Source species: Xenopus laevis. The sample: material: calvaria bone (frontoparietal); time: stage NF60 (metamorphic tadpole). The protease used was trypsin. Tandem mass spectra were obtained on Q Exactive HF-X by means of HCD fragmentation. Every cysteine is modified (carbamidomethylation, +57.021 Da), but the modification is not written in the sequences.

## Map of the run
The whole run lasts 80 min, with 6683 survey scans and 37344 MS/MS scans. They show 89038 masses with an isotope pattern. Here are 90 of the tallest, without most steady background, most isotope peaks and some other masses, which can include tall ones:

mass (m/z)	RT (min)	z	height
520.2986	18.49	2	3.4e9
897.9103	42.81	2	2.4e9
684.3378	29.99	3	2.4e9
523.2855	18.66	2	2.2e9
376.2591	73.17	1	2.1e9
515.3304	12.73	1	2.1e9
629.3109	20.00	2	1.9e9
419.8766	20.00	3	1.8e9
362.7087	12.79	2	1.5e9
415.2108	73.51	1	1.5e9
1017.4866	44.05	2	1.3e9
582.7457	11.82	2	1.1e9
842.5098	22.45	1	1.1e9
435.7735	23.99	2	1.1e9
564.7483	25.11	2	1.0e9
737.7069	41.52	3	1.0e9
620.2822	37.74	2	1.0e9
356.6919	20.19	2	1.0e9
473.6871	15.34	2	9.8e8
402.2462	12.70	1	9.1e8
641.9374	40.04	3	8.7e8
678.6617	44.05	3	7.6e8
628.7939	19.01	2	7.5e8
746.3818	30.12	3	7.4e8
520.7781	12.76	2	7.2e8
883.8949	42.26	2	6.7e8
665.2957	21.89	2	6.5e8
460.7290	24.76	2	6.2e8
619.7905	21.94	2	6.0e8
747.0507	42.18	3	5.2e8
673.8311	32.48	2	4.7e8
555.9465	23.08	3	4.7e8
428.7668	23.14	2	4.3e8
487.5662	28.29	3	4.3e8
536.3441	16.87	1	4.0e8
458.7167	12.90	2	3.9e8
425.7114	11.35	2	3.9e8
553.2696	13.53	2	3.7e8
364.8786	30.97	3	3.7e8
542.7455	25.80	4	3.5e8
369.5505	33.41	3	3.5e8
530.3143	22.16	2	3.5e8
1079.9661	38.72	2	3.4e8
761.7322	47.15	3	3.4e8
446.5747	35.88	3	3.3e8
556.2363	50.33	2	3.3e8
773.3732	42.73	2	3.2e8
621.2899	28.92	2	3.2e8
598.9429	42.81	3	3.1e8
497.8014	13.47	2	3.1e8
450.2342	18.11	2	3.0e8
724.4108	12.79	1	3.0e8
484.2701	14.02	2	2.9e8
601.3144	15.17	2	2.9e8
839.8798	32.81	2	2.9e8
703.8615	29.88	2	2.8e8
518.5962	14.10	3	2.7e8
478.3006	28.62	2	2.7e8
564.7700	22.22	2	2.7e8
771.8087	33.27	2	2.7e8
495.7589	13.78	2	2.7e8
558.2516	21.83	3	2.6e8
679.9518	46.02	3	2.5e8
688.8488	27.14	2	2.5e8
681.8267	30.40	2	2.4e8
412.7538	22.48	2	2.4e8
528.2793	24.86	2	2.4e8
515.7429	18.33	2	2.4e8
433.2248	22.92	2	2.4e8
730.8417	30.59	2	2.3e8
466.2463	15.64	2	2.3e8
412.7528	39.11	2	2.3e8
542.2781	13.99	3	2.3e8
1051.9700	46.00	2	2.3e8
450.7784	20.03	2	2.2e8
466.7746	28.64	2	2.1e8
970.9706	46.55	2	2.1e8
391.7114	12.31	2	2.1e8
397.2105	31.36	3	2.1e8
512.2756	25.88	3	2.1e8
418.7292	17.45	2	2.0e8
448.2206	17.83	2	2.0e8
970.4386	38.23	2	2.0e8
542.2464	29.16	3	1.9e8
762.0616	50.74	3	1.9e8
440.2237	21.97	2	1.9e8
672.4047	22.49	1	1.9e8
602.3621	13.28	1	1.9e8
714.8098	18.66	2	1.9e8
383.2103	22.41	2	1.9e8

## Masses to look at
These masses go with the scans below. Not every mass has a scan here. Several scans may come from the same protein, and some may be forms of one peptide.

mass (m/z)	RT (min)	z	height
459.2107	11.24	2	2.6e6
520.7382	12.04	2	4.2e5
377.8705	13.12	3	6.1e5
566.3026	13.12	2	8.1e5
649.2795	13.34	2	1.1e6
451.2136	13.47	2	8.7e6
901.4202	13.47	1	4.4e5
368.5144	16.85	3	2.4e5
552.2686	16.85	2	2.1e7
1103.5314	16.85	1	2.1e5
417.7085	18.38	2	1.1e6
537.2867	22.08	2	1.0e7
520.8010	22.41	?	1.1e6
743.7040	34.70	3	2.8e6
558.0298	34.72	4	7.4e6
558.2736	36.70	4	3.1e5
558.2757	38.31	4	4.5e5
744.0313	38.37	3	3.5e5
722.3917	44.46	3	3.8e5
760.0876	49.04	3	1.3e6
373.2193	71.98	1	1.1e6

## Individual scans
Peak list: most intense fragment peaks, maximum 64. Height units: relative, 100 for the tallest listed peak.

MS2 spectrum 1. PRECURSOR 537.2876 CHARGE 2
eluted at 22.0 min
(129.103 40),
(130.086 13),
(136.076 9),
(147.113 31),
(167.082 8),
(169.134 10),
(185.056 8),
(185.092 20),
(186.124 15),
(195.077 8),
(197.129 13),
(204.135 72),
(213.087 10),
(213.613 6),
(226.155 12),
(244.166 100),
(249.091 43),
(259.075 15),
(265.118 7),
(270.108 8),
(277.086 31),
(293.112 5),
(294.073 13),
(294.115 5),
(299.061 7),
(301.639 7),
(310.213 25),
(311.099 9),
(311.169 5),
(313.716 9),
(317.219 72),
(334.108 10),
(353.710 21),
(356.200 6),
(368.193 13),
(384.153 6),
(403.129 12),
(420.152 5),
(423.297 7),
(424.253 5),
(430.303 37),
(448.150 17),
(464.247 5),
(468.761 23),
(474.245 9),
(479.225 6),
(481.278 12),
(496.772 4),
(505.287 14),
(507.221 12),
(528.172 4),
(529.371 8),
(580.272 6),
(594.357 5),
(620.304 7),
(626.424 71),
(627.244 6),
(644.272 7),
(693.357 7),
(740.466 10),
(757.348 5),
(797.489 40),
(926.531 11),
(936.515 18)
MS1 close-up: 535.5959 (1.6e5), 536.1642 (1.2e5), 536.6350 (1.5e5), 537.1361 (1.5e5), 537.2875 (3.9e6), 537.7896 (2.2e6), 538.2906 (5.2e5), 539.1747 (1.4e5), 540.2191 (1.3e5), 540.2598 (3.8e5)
Rank 1: M(+15.99)EGNPVILGK - 99%
Annotation:
| m/z | ion |
|---|---|
| 204.135 | y2 |
| 317.219 | y3 |
| 626.424 | y6 |
| 249.091 | a2 |
| 129.103 | y1-H2O |
| 797.489 | y8 |
| 430.303 | y4 |
| 147.113 | y1 |
| 277.086 | b2 |
| 310.213 | int PVI |
| 448.150 | b4 |
| 186.124 | y2-H2O |
| 259.075 | b2-H2O |
| 505.287 | parent-CH4SO(2+) |
| 197.129 | int PV |
| 368.193 | int GNPV |
| 130.086 | y1-NH3 |
| 926.531 | y9 |
| 334.108 | b3 |
| 213.087 | b2-CH4SO |
| 740.466 | y7 |
| 169.134 | int PV-CO |
| 313.716 | y6(2+) |
| 529.371 | y5 |
| 270.108 | b3-CH4SO |
| 693.357 | b7-CH4SO |
| 644.272 | b6 |
| 423.297 | int PVIL |
| 580.272 | b6-CH4SO |
| 384.153 | b4-CH4SO |
| 627.244 | b6-NH3 |
| 311.169 | int NPV |
| 420.152 | a4 |
| 424.253 | int NPVI |
| 528.172 | b5-NH3 |

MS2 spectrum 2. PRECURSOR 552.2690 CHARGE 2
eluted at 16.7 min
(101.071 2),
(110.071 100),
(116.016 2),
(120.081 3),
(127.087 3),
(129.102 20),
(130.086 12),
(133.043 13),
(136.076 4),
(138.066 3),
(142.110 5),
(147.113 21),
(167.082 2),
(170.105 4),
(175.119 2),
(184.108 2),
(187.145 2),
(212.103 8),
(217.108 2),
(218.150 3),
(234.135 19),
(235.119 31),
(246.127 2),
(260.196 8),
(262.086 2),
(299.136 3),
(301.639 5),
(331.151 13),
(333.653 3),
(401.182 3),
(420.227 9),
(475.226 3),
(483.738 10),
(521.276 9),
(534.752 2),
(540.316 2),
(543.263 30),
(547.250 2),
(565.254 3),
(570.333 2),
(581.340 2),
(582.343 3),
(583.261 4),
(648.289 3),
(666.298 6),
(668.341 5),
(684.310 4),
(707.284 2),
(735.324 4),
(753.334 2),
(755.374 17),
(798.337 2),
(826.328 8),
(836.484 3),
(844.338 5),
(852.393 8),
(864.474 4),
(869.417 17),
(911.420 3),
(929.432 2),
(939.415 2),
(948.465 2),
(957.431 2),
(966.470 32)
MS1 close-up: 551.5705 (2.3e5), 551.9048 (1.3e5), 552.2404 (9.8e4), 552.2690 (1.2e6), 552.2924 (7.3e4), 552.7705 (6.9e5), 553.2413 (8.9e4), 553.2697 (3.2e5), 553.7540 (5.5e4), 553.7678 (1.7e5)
Rank 1: HPNSFTCLK - 99%
Annotation:
| m/z | ion |
|---|---|
| 110.071 | imm. H |
| 966.470 | y8 |
| 235.119 | b2 |
| 543.263 | parent-H2O(2+) |
| 147.113 | y1 |
| 129.102 | y1-H2O |
| 869.417 | y7 |
| 755.374 | y6 |
| 133.043 | imm. C(cam) |
| 331.151 | b3-H2O |
| 130.086 | y1-NH3 |
| 483.738 | y8(2+) |
| 420.227 | y3 |
| 521.276 | y4 |
| 212.103 | int PN |
| 260.196 | y2 |
| 852.393 | y7-NH3 |
| 826.328 | b7-H2O |
| 666.298 | b6-H2O |
| 844.338 | b7 |
| 668.341 | y5 |
| 684.310 | b6 |
| 583.261 | b5 |
| 333.653 | b6-H2O(2+) |
| 120.081 | imm. F |
| 475.226 | y8-NH3(2+) |
| 299.136 | int PNS |
| 565.254 | b5-H2O |
| 948.465 | y8-H2O |
| 939.415 | b8-H2O |
| 957.431 | b8 |
| 184.108 | int PN-CO |
| 217.108 | b2-H2O |
| 707.284 | int PNSFTC |
| 262.086 | int TC |
| 929.432 | a8 |
| 547.250 | int PNSFT |

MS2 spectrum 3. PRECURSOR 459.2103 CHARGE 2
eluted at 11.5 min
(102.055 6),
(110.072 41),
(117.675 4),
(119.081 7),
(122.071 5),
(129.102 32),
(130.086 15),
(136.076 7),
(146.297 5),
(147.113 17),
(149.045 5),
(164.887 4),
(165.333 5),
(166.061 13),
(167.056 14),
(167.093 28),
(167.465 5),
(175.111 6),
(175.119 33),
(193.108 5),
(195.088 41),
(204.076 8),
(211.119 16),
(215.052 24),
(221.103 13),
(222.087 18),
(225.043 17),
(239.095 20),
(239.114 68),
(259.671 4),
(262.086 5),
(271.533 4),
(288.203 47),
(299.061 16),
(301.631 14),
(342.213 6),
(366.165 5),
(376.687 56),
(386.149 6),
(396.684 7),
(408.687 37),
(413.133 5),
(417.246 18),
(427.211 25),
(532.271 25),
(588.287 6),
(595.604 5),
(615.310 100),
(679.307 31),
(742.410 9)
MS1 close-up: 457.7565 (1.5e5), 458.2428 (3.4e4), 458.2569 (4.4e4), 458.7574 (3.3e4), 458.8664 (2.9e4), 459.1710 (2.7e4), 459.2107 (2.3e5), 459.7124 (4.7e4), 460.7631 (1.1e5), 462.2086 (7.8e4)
Rank 1: THM(+15.99)DEIR - 99%
Annotation:
| m/z | ion |
|---|---|
| 615.310 | y5-CH4SO |
| 239.114 | b2 |
| 376.687 | y6-CH4SO(2+) |
| 288.203 | y2 |
| 110.072 | imm. H |
| 408.687 | y6(2+) |
| 175.119 | y1 |
| 679.307 | y5 |
| 427.211 | parent-CH4SO(2+) |
| 532.271 | y4 |
| 417.246 | y3 |
| 211.119 | a2 |
| 221.103 | b2-H2O |
| 386.149 | b3 |
| 102.055 | imm. E |

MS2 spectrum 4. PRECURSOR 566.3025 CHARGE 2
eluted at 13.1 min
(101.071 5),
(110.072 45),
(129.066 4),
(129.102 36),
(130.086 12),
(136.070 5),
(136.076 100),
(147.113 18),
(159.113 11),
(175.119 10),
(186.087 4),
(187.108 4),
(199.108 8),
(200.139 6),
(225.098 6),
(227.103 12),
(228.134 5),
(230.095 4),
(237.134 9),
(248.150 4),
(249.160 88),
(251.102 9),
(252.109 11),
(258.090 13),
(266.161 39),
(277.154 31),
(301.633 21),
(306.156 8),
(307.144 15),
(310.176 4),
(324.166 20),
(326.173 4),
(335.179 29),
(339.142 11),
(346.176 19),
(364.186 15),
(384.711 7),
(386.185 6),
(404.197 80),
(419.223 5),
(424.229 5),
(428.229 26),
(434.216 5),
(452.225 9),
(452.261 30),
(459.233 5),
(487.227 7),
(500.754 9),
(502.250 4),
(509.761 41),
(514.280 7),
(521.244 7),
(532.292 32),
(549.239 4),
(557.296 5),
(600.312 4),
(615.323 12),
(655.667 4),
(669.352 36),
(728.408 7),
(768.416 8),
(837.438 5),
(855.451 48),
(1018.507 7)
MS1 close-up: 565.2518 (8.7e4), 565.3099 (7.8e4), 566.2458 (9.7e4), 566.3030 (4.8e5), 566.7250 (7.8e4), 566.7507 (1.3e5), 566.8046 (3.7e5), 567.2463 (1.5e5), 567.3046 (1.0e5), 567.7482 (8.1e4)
Rank 1: LYSVHKPCK - 99%
Annotation:
| m/z | ion |
|---|---|
| 136.076 | imm. Y |
| 249.160 | a2 |
| 404.197 | y3 |
| 855.451 | y7 |
| 110.072 | imm. H |
| 509.761 | y8(2+) |
| 266.161 | int HK |
| 669.352 | y5 |
| 129.102 | y1-H2O |
| 532.292 | y4 |
| 277.154 | b2 |
| 452.261 | int SVHK |
| 335.179 | y5(2+) |
| 428.229 | y7(2+) |
| 324.166 | int SVH |
| 346.176 | b3-H2O |
| 147.113 | y1 |
| 364.186 | b3 |
| 307.144 | y2 |
| 258.090 | int PC |
| 130.086 | y1-NH3 |
| 159.113 | int SV-CO |
| 500.754 | y8-H2O(2+) |
| 237.134 | int VH |
| 251.102 | int YS |
| 768.416 | y6 |
| 306.156 | int SVH-H2O |
| 384.711 | y6(2+) |
| 514.280 | y4-H2O |
| 1018.507 | y8 |
| 487.227 | int YSVH |
| 728.408 | b6 |
| 386.185 | y3-H2O |
| 837.438 | y7-H2O |
| 557.296 | parent-H2O(2+) |
| 419.223 | y7-H2O(2+) |
| 600.312 | b5 |
| 230.095 | int PC-CO |
| 187.108 | int SV |

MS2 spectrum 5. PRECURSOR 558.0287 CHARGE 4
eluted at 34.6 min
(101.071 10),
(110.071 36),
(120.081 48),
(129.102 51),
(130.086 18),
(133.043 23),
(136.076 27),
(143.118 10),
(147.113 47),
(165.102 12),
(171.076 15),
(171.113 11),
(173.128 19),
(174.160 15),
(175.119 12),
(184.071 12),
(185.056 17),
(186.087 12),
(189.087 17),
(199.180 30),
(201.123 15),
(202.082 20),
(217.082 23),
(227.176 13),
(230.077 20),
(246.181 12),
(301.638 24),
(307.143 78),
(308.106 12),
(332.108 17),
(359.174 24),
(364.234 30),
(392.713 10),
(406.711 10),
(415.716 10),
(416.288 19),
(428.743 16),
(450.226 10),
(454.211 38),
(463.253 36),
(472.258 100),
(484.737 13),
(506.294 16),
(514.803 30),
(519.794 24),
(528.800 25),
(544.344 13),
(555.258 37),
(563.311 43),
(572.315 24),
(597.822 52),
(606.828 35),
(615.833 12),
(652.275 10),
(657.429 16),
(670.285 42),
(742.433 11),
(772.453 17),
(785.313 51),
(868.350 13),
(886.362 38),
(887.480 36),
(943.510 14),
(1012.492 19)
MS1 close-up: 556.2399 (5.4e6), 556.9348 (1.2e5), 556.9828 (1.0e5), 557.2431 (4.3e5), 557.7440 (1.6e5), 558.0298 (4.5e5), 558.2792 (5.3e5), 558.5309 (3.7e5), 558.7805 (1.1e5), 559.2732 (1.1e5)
Rank 1: ILHLQHNSISSITDDTFCK - 99%
Annotation:
| m/z | ion |
|---|---|
| 472.258 | b8(2+) |
| 307.143 | y2 |
| 129.102 | y1-H2O |
| 785.313 | y6 |
| 120.081 | imm. F |
| 147.113 | y1 |
| 563.311 | b10-H2O(2+) |
| 670.285 | y5 |
| 886.362 | y7 |
| 454.211 | y3 |
| 555.258 | y4 |
| 463.253 | b8-H2O(2+) |
| 110.071 | imm. H |
| 606.828 | b11-H2O(2+) |
| 199.180 | a2 |
| 364.234 | b3 |
| 528.800 | b9(2+) |
| 519.794 | b9-H2O(2+) |
| 572.315 | b10(2+) |
| 217.082 | int TD |
| 133.043 | imm. C(cam) |
| 202.082 | int NS |
| 173.128 | int SI-CO |
| 130.086 | y1-NH3 |
| 332.108 | int TDD |
| 189.087 | int TD-CO |
| 428.743 | b7(2+) |
| 201.123 | int SI |
| 943.510 | b8 |
| 868.350 | y7-H2O |
| 227.176 | b2 |
| 615.833 | b11(2+) |
| 308.106 | int FC |
| 184.071 | int NS-H2O |
| 742.433 | b6 |
| 101.071 | imm. Q |
| 652.275 | y5-H2O |

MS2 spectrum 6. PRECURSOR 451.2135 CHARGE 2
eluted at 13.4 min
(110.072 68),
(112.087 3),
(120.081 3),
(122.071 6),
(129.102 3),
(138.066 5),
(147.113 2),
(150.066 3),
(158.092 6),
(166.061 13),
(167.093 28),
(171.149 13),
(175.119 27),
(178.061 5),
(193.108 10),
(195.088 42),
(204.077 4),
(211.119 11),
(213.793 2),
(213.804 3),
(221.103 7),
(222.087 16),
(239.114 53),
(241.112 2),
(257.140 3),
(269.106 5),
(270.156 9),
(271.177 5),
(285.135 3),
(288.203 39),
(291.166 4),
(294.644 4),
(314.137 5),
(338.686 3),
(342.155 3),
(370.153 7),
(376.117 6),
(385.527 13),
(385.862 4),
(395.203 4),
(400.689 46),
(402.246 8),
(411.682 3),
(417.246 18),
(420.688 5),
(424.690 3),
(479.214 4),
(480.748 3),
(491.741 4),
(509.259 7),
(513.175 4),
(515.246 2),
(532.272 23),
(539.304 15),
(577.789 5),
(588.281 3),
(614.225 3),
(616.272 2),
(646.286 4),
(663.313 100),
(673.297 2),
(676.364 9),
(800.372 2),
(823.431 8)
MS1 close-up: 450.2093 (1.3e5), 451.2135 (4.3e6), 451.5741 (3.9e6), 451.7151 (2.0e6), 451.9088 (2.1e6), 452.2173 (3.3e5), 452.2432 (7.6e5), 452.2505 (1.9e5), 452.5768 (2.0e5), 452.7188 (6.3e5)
Against scan 3, this peptide measures about 15.99 Da lighter. Recurring here: scan 3's b2, y1, y2, y3 and y4. Shifted by that mass, divided by the ion's charge: scan 3's b3 to 370.153, y5 to 663.313, y6(2+) to 400.689.
Rank 1: THMDEIR - 99%
Annotation:
| m/z | ion |
|---|---|
| 663.313 | y5 |
| 110.072 | imm. H |
| 239.114 | b2 |
| 400.689 | y6(2+) |
| 288.203 | y2 |
| 175.119 | y1 |
| 532.272 | y4 |
| 417.246 | y3 |
| 211.119 | a2 |
| 370.153 | b3 |
| 221.103 | b2-H2O |
| 376.117 | int MDE |
| 158.092 | y1-NH3 |
| 271.177 | y2-NH3 |
| 269.106 | int HM |
| 513.175 | int HMDE |
| 646.286 | y5-NH3 |
| 112.087 | imm. R-NH3 |
| 614.225 | b5 |
| 800.372 | y6 |
| 515.246 | y4-NH3 |
| 241.112 | int HM-CO |

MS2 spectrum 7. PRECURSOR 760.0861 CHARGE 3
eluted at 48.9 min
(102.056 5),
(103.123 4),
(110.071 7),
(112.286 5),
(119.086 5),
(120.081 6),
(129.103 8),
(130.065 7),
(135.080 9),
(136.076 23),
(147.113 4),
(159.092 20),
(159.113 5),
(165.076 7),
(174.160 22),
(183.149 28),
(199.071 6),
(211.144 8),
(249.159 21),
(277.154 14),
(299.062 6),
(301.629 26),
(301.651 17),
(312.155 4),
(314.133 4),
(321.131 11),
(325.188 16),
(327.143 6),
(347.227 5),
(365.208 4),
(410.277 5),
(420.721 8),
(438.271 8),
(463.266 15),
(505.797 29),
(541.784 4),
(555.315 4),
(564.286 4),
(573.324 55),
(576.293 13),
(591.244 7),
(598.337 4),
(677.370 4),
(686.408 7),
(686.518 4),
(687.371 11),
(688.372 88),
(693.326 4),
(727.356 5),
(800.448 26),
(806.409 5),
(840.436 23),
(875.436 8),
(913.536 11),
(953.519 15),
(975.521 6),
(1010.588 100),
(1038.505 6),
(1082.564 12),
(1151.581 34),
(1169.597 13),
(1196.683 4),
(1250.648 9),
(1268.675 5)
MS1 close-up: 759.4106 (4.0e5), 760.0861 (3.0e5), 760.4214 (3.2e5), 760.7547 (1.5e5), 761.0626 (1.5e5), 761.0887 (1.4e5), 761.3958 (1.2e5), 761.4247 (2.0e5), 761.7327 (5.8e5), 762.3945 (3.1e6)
Rank 1: LYLAHNQLESVPLNLPESLK - 99%
Annotation:
| m/z | ion |
|---|---|
| 1010.588 | y9 |
| 573.324 | y5 |
| 1151.581 | b10-H2O |
| 505.797 | y9(2+) |
| 183.149 | int PL-CO |
| 800.448 | y7 |
| 136.076 | imm. Y |
| 840.436 | b7 |
| 249.159 | a2 |
| 325.188 | int PLN |
| 953.519 | b8 |
| 277.154 | b2 |
| 576.293 | b10-H2O(2+) |
| 1169.597 | b10 |
| 1082.564 | b9 |
| 913.536 | y8 |
| 1250.648 | b11-H2O |
| 420.721 | b7(2+) |
| 129.103 | y1-H2O |
| 438.271 | int PLNL |
| 211.144 | int PL |
| 686.408 | y6 |
| 110.071 | imm. H |
| 102.056 | imm. E |
| 347.227 | y3 |
| 314.133 | int PES |
| 541.784 | b9(2+) |
| 1196.683 | y11 |
| 555.315 | y5-H2O |
| 147.113 | y1 |
| 598.337 | b5 |

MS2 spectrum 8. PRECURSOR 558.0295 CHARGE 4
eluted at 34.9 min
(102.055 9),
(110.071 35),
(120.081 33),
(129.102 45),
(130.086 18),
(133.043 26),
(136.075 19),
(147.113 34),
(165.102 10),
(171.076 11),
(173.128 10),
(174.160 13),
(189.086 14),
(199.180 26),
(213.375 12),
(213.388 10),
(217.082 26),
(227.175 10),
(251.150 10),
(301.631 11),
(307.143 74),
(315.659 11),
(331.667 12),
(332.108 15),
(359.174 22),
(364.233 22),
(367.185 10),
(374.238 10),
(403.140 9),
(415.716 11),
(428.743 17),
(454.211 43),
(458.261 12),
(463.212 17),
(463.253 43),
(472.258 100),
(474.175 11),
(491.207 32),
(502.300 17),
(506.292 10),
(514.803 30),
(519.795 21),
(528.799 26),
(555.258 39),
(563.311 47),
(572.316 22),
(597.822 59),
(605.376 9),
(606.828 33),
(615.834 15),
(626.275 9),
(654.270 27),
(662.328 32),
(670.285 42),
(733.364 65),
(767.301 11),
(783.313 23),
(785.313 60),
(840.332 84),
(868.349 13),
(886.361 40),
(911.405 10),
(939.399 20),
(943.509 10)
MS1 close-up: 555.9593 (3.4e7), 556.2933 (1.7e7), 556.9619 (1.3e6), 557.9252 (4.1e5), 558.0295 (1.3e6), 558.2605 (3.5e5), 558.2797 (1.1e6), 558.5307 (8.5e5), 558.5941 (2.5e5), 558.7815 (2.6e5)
The same precursor as scan 5 and at about the same time. Shared peaks include that scan's b11(2+), y1, y2, y3, y4, y5, y6 and y7.
Rank 1: ILHLQHNSISSITDDTFCK - 99%
Annotation:
| m/z | ion |
|---|---|
| 472.258 | b8(2+) |
| 307.143 | y2 |
| 785.313 | y6 |
| 563.311 | b10-H2O(2+) |
| 129.102 | y1-H2O |
| 454.211 | y3 |
| 463.253 | b8-H2O(2+) |
| 670.285 | y5 |
| 886.361 | y7 |
| 555.258 | y4 |
| 110.071 | imm. H |
| 147.113 | y1 |
| 606.828 | b11-H2O(2+) |
| 120.081 | imm. F |
| 133.043 | imm. C(cam) |
| 199.180 | a2 |
| 217.082 | int TD |
| 528.799 | b9(2+) |
| 572.316 | b10(2+) |
| 364.233 | b3 |
| 519.795 | b9-H2O(2+) |
| 130.086 | y1-NH3 |
| 428.743 | b7(2+) |
| 615.834 | b11(2+) |
| 332.108 | int TDD |
| 189.086 | int TD-CO |
| 868.349 | y7-H2O |
| 767.301 | y6-H2O |
| 227.175 | b2 |
| 943.509 | b8 |
| 251.150 | int LH |
| 605.376 | b5 |

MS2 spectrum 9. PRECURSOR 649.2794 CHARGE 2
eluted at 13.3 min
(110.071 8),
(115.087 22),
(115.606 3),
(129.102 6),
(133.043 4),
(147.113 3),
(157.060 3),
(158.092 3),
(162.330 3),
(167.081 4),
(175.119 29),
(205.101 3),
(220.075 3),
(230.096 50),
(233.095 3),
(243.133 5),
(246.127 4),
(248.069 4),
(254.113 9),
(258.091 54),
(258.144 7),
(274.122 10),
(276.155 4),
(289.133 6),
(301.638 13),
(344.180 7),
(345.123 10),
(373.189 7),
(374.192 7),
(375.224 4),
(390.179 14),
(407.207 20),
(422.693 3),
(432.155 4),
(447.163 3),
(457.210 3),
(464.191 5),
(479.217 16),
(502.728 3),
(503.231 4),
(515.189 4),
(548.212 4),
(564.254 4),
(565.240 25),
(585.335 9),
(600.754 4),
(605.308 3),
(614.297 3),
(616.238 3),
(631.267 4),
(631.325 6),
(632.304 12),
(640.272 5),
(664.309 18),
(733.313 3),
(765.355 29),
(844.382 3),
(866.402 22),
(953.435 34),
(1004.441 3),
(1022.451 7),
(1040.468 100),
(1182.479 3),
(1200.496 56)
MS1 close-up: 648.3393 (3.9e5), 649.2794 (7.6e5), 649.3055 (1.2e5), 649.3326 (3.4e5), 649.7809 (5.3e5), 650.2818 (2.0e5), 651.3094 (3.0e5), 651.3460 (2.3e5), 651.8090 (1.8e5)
Rank 1: PCSSTTVTCER - 99%
Annotation:
| m/z | ion |
|---|---|
| 1040.468 | y9 |
| 1200.496 | y10 |
| 258.091 | b2 |
| 230.096 | a2 |
| 953.435 | y8 |
| 765.355 | y6 |
| 175.119 | y1 |
| 565.240 | y4 |
| 866.402 | y7 |
| 664.309 | y5 |
| 345.123 | b3 |
| 1022.451 | y9-H2O |
| 464.191 | y3 |
| 640.272 | parent-H2O(2+) |
| 432.155 | b4 |
| 600.754 | y10(2+) |
| 548.212 | y4-NH3 |
| 515.189 | b5-H2O |
| 248.069 | int CS |
| 133.043 | imm. C(cam) |
| 616.238 | b6-H2O |
| 1182.479 | y10-H2O |
| 158.092 | y1-NH3 |
| 447.163 | y3-NH3 |
| 220.075 | int CS-CO |
| 733.313 | b7 |

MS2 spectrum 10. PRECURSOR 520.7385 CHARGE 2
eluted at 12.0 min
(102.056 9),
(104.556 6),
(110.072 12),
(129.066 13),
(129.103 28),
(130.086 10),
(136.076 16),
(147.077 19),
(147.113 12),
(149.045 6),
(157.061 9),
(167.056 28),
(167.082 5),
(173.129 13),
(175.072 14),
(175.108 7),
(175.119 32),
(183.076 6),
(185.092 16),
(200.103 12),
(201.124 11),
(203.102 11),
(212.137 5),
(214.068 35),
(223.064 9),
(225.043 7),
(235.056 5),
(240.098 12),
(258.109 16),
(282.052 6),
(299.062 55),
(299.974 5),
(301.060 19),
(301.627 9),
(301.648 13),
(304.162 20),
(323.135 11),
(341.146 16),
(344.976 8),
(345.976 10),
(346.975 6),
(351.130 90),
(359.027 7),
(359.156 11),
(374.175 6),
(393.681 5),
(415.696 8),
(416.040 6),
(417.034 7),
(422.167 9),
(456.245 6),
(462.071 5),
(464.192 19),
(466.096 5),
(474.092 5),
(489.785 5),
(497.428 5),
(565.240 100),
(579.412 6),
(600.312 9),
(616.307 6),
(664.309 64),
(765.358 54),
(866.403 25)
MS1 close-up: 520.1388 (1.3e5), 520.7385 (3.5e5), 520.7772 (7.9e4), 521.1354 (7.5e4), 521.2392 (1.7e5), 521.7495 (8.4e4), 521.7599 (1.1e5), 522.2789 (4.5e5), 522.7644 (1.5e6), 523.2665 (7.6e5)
Compared with scan 9, the neutral mass is about 257.08 Da lighter. Shared peaks include that scan's y1, y3, y4, y5, y6 and y7. Moved by the same mass: that scan's b4 to 175.072 (b2 here).
Rank 1: SSTTVTCER - 99%
Annotation:
| m/z | ion |
|---|---|
| 565.240 | y4 |
| 664.309 | y5 |
| 765.358 | y6 |
| 175.119 | y1 |
| 866.403 | y7 |
| 304.162 | y2 |
| 464.192 | y3 |
| 147.077 | a2 |
| 258.109 | b3-H2O |
| 175.072 | b2 |
| 359.156 | b4-H2O |
| 157.061 | b2-H2O |
| 102.056 | imm. E |
| 374.175 | y6-H2O(2+) |

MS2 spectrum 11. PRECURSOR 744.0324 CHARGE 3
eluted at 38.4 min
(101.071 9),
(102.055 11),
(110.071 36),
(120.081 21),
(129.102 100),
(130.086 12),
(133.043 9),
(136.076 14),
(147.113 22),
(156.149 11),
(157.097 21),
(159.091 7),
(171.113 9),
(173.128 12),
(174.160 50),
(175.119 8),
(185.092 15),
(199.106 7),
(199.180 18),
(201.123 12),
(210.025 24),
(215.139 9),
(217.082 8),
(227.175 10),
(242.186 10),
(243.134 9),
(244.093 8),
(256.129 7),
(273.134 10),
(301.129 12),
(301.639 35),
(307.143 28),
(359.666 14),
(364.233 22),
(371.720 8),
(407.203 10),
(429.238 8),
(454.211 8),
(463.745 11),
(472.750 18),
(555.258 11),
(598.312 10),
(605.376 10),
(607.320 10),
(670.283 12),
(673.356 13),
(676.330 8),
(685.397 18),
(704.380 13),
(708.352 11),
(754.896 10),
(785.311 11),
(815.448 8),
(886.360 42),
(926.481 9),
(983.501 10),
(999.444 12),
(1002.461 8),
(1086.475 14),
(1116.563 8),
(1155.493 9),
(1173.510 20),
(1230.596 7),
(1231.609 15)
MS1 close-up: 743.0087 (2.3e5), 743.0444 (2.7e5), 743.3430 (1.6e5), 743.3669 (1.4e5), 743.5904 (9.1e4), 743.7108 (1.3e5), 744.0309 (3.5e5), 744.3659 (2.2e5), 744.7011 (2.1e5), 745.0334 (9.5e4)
Against scan 8, the neutral mass is about 0.99 Da heavier. The peaks in common include that scan's b5, y1, y2, y3, y4, y5, y6 and y7. Moved by the same mass, divided by the ion's charge: scan 8's b7(2+) to 429.238, b8(2+) to 472.750.
Rank 1: ILHLQHN(+0.98)SISSITDDTFCK - 98%
Annotation:
| m/z | ion |
|---|---|
| 129.102 | y1-H2O |
| 886.360 | y7 |
| 110.071 | imm. H |
| 307.143 | y2 |
| 147.113 | y1 |
| 364.233 | b3 |
| 120.081 | imm. F |
| 1173.510 | y10 |
| 199.180 | a2 |
| 472.750 | b8(2+) |
| 1086.475 | y9 |
| 130.086 | y1-NH3 |
| 670.283 | y5 |
| 999.444 | y8 |
| 555.258 | y4 |
| 785.311 | y6 |
| 463.745 | b8-H2O(2+) |
| 605.376 | b5 |
| 227.175 | b2 |
| 607.320 | b11-H2O(2+) |
| 133.043 | imm. C(cam) |
| 1155.493 | y10-H2O |
| 926.481 | b8-H2O |
| 101.071 | imm. Q |
| 371.720 | b6(2+) |
| 1002.461 | y17(2+) |
| 454.211 | y3 |
| 429.238 | b7(2+) |

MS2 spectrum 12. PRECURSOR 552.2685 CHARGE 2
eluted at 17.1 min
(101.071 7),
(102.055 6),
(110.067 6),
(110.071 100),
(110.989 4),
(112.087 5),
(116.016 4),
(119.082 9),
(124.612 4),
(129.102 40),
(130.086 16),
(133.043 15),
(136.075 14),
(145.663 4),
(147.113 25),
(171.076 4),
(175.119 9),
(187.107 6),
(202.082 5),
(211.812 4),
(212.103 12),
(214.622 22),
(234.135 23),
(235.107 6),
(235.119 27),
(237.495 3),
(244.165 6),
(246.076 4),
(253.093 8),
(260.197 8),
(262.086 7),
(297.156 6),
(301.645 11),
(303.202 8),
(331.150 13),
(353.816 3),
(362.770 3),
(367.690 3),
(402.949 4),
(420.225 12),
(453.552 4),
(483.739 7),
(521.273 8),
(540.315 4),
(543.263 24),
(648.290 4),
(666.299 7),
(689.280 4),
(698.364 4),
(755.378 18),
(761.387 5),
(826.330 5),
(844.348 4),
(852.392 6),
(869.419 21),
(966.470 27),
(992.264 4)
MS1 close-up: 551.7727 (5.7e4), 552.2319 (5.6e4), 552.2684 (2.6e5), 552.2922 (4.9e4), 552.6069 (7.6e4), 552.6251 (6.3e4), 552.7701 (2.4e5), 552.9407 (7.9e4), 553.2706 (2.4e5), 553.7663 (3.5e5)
Same precursor as scan 2 and at about the same time. Shared peaks include scan 2's y1, y2, y3, y4, y6, y7, y8 and y8(2+).
Rank 1: HPNSFTCLK - 99%
Annotation:
| m/z | ion |
|---|---|
| 110.071 | imm. H |
| 129.102 | y1-H2O |
| 966.470 | y8 |
| 235.119 | b2 |
| 147.113 | y1 |
| 543.263 | parent-H2O(2+) |
| 869.419 | y7 |
| 755.378 | y6 |
| 130.086 | y1-NH3 |
| 133.043 | imm. C(cam) |
| 331.150 | b3-H2O |
| 212.103 | int PN |
| 420.225 | y3 |
| 521.273 | y4 |
| 260.197 | y2 |
| 666.299 | b6-H2O |
| 262.086 | int TC |
| 483.739 | y8(2+) |
| 235.107 | int SF |
| 852.392 | y7-NH3 |
| 826.330 | b7-H2O |
| 202.082 | int NS |

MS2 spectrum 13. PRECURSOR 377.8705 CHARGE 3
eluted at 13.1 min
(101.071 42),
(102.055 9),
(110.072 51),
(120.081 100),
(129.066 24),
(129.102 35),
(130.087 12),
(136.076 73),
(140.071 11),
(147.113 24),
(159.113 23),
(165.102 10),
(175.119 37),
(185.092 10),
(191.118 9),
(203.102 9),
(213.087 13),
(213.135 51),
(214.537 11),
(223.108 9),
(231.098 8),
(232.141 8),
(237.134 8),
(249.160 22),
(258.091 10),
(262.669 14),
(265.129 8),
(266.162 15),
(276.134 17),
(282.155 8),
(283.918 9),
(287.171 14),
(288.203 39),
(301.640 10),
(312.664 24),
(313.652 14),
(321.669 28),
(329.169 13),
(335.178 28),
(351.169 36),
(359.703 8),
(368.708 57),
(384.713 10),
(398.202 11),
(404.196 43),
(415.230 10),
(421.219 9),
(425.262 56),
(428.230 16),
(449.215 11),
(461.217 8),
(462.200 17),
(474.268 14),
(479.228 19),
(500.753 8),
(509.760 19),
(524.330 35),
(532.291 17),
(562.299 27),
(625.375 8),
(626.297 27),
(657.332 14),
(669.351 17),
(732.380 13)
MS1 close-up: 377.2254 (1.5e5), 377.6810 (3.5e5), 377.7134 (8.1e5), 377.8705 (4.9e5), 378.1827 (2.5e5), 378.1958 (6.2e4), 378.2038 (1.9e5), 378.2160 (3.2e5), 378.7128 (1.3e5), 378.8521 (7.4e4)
The same neutral mass as scan 4, at another charge and at about the same time. The peaks in common include scan 4's y1, y3, y4, y5, y5(2+), y6(2+), y7(2+) and y8(2+).
Rank 1: LYSVHKPCK - 99%
Annotation:
| m/z | ion |
|---|---|
| 136.076 | imm. Y |
| 110.072 | imm. H |
| 404.196 | y3 |
| 129.102 | y1-H2O |
| 335.178 | y5(2+) |
| 147.113 | y1 |
| 249.160 | a2 |
| 509.760 | y8(2+) |
| 669.351 | y5 |
| 532.291 | y4 |
| 428.230 | y7(2+) |
| 130.087 | y1-NH3 |
| 384.713 | y6(2+) |
| 500.753 | y8-H2O(2+) |
Probably co-isolated: GAFQGM(+15.99)K [z=2] - b2 129.066, b3 276.134, y3 351.169, b5 461.217, y4 479.228, y5 626.297

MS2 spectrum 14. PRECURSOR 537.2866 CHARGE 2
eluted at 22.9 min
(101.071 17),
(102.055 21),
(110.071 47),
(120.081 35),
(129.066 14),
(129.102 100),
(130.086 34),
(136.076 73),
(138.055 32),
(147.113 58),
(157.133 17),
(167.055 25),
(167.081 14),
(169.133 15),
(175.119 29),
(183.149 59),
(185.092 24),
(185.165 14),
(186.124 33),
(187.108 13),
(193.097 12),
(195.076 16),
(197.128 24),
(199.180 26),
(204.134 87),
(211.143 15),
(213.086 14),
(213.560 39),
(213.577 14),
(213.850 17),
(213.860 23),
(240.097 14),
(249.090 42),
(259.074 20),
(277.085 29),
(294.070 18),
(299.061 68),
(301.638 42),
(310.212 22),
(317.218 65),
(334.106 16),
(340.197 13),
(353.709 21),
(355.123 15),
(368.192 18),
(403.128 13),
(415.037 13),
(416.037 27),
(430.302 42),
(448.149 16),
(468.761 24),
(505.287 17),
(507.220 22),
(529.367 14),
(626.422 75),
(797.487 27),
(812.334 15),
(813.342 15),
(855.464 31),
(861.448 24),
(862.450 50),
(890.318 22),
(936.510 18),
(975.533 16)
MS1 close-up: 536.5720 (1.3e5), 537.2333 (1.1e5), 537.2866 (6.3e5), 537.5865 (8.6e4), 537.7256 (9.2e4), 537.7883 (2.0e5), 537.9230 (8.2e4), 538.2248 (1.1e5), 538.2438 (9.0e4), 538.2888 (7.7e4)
The same precursor as scan 1. Shared peaks include scan 1's b4, y1, y2, y3, y4, y5, y6 and y8.
Rank 1: M(+15.99)EGNPVILGK - 99%
Annotation:
| m/z | ion |
|---|---|
| 129.102 | y1-H2O |
| 204.134 | y2 |
| 626.422 | y6 |
| 317.218 | y3 |
| 147.113 | y1 |
| 430.302 | y4 |
| 249.090 | a2 |
| 130.086 | y1-NH3 |
| 186.124 | y2-H2O |
| 277.085 | b2 |
| 797.487 | y8 |
| 310.212 | int PVI |
| 102.055 | imm. E |
| 259.074 | b2-H2O |
| 368.192 | int GNPV |
| 505.287 | parent-CH4SO(2+) |
| 448.149 | b4 |
| 334.106 | b3 |
| 529.367 | y5 |
| 213.086 | b2-CH4SO |
| 187.108 | y2-NH3 |

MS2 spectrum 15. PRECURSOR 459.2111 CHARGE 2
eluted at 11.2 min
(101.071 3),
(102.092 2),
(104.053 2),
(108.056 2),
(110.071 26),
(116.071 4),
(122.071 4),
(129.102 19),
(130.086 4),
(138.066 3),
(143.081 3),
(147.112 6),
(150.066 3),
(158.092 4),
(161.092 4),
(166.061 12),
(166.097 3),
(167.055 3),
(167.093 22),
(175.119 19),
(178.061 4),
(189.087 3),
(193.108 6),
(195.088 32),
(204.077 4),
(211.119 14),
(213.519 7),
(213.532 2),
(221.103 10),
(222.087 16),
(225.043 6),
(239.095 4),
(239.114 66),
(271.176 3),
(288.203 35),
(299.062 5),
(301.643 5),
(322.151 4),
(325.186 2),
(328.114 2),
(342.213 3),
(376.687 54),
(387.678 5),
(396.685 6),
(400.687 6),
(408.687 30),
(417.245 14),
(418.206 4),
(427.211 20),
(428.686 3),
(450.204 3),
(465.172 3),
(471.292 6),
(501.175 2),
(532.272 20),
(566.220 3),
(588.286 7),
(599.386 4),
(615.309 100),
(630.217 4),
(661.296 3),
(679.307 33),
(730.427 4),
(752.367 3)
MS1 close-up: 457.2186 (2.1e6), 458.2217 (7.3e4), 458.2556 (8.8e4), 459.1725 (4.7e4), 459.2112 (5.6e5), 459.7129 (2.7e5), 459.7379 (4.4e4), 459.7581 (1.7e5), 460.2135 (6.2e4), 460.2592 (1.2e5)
Same precursor as scan 3 and at about the same time. The peaks in common include scan 3's b2, y1, y2, y3, y4, y5 and y6(2+).
Rank 1: THM(+15.99)DEIR - 99%
Annotation:
| m/z | ion |
|---|---|
| 615.309 | y5-CH4SO |
| 239.114 | b2 |
| 376.687 | y6-CH4SO(2+) |
| 288.203 | y2 |
| 679.307 | y5 |
| 408.687 | y6(2+) |
| 110.071 | imm. H |
| 532.272 | y4 |
| 427.211 | parent-CH4SO(2+) |
| 175.119 | y1 |
| 211.119 | a2 |
| 417.245 | y3 |
| 221.103 | b2-H2O |
| 630.217 | b5 |
| 322.151 | b3-CH4SO |
| 158.092 | y1-NH3 |
| 752.367 | y6-CH4SO |
| 566.220 | b5-CH4SO |
| 661.296 | y5-H2O |
| 450.204 | parent-H2O(2+) |
| 271.176 | y2-NH3 |
| 104.053 | imm. M |
| 501.175 | b4 |

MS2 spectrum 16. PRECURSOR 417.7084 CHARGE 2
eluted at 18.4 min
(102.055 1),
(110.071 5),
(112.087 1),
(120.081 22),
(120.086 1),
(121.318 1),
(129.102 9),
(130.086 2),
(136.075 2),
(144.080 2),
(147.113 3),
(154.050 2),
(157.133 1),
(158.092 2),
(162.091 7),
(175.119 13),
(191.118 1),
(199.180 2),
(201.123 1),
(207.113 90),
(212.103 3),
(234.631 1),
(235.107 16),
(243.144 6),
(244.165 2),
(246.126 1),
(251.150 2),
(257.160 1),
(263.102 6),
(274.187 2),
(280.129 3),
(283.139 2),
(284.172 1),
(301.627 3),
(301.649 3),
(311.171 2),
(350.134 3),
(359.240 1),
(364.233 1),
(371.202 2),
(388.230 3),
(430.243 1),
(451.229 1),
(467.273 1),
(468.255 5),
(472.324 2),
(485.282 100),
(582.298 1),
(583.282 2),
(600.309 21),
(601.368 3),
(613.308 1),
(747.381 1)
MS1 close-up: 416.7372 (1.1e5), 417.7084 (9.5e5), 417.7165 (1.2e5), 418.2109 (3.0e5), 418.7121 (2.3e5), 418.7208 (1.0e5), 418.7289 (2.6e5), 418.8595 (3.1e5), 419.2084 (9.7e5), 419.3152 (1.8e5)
Rank 1: SFDPNVR - 99%
Annotation:
| m/z | ion |
|---|---|
| 485.282 | y4 |
| 207.113 | a2 |
| 120.081 | imm. F |
| 600.309 | y5 |
| 235.107 | b2 |
| 175.119 | y1 |
| 243.144 | y4(2+) |
| 263.102 | int FD |
| 468.255 | y4-NH3 |
| 212.103 | int PN |
| 388.230 | y3 |
| 350.134 | b3 |
| 274.187 | y2 |
| 311.171 | int PNV |
| 583.282 | y5-NH3 |
| 158.092 | y1-NH3 |
| 371.202 | y3-NH3 |
| 467.273 | y4-H2O |
| 112.087 | imm. R-NH3 |
| 747.381 | y6 |
| 257.160 | y2-NH3 |
| 234.631 | y4-NH3(2+) |
| 582.298 | y5-H2O |

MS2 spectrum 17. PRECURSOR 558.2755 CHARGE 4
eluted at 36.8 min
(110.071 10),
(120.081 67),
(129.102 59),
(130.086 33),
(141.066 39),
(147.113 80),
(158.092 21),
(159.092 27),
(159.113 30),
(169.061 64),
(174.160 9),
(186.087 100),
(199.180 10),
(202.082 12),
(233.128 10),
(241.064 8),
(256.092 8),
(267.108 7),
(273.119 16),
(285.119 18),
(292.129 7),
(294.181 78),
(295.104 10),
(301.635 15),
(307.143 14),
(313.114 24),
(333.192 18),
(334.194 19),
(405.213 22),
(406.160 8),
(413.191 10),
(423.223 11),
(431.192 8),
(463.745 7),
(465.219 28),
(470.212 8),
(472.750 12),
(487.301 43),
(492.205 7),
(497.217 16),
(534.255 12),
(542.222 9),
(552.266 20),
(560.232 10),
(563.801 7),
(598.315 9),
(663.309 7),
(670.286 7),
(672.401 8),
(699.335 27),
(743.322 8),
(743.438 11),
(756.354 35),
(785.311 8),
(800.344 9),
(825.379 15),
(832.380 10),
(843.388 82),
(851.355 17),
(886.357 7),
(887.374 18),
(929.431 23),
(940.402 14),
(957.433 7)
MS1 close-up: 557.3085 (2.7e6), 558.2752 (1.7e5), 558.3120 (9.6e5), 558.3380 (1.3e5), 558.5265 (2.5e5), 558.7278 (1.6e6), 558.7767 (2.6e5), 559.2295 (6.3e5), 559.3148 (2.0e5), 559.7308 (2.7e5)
The same neutral mass as scan 11, at another charge, but 2 min earlier. Shared peaks include scan 11's b8(2+), y1, y2, y5, y6 and y7.
Rank 1: ILHLQHN(+0.98)SISSITDDTFCK - 75% / ILHLQ(+0.98)HNSISSITDDTFCK - 10%
Annotation (first sequence):
| m/z | ion |
|---|---|
| 147.113 | y1 |
| 120.081 | imm. F |
| 129.102 | y1-H2O |
| 130.086 | y1-NH3 |
| 307.143 | y2 |
| 472.750 | b8(2+) |
| 110.071 | imm. H |
| 199.180 | a2 |
| 785.311 | y6 |
| 563.801 | b10-H2O(2+) |
| 886.357 | y7 |
| 670.286 | y5 |
| 463.745 | b8-H2O(2+) |

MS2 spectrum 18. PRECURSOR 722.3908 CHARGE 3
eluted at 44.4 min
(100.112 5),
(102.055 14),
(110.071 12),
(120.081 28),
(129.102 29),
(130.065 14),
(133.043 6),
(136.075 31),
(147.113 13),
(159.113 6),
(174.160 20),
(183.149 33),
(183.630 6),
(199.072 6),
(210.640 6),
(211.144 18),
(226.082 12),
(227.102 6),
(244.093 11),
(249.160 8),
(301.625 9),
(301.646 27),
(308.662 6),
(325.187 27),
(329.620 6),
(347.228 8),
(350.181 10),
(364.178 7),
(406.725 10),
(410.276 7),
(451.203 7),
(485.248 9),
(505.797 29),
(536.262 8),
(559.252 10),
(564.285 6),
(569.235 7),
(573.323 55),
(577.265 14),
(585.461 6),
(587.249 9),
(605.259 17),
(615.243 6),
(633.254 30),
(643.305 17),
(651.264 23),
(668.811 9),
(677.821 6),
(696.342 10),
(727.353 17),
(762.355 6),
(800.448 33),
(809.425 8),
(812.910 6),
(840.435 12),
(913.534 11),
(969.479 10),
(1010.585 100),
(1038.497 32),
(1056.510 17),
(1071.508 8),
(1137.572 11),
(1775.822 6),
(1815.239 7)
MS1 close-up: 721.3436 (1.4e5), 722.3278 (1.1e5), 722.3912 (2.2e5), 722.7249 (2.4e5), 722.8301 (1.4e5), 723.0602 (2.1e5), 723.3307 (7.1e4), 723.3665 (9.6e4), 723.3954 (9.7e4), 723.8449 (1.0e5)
Relative to scan 7, the neutral mass is about 113.09 Da lighter. Recurring here: scan 7's y1, y3, y5, y7, y8, y9 and y9(2+). Moved by the same mass, divided by the ion's charge: that scan's b5 to 485.248 (b4 here), b7 to 727.353 (b6 here), b7(2+) to 364.178 (b6(2+) here), b8 to 840.435 (b7 here), b9 to 969.479 (b8 here).
Rank 1: YLAHNQLESVPLNLPESLK - 99%
Annotation:
| m/z | ion |
|---|---|
| 1010.585 | y9 |
| 573.323 | y5 |
| 800.448 | y7 |
| 183.149 | int PL-CO |
| 1038.497 | b9-H2O |
| 136.075 | imm. Y |
| 129.102 | y1-H2O |
| 505.797 | y9(2+) |
| 325.187 | int PLN |
| 211.144 | int PL |
| 727.353 | b6 |
| 1056.510 | b9 |
| 102.055 | imm. E |
| 147.113 | y1 |
| 840.435 | b7 |
| 110.071 | imm. H |
| 913.534 | y8 |
| 1137.572 | b10-H2O |
| 969.479 | b8 |
| 485.248 | b4 |
| 347.228 | y3 |
| 249.160 | a2 |
| 364.178 | b6(2+) |
| 451.203 | int AHNQ |
| 227.102 | int PE |

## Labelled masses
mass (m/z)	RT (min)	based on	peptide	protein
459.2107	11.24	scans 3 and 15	THM(+15.99)DEIR	ogn.S
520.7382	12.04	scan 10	SSTTVTCER	slurp1l.S
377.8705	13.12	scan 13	LYSVHKPCK	mfap2.L
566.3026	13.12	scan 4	LYSVHKPCK	mfap2.L
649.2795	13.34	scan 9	PCSSTTVTCER	slurp1l.S
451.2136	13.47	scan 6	THMDEIR	ogn.S
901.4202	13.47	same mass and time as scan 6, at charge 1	THMDEIR	ogn.S
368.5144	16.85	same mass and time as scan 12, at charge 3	HPNSFTCLK	ogn.S
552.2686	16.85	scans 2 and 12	HPNSFTCLK	ogn.S
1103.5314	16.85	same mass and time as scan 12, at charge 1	HPNSFTCLK	ogn.S
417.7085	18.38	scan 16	SFDPNVR	slurp1l.S
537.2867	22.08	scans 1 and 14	M(+15.99)EGNPVILGK	ogn.S
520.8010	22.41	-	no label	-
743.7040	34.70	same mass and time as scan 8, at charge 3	ILHLQHNSISSITDDTFCK	ogn.S
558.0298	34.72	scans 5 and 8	ILHLQHNSISSITDDTFCK	ogn.S
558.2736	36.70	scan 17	ILHLQHN(+0.98)SISSITDDTFCK (site uncertain)	ogn.S
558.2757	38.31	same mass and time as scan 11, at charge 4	ILHLQHN(+0.98)SISSITDDTFCK	ogn.S
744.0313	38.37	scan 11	ILHLQHN(+0.98)SISSITDDTFCK	ogn.S
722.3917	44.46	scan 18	YLAHNQLESVPLNLPESLK	ogn.S
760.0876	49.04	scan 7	LYLAHNQLESVPLNLPESLK	ogn.S
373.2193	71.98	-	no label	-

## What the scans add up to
- Scans 1, 2, 3, 5, 6, 7, 8, 11, 12, 14, 15, 17 and 18: 6 peptides of Mimecan (ogn.S, Q66KZ5). These scans cover residues 211-249 and 258-283 of its 292 residues.
- Scans 9, 10 and 16: 3 peptides of Ly-6/uPAR-related protein-1 (slurp1l.S, Q90ZP3). These scans cover residues 32-42 and 74-80 of its 88 residues.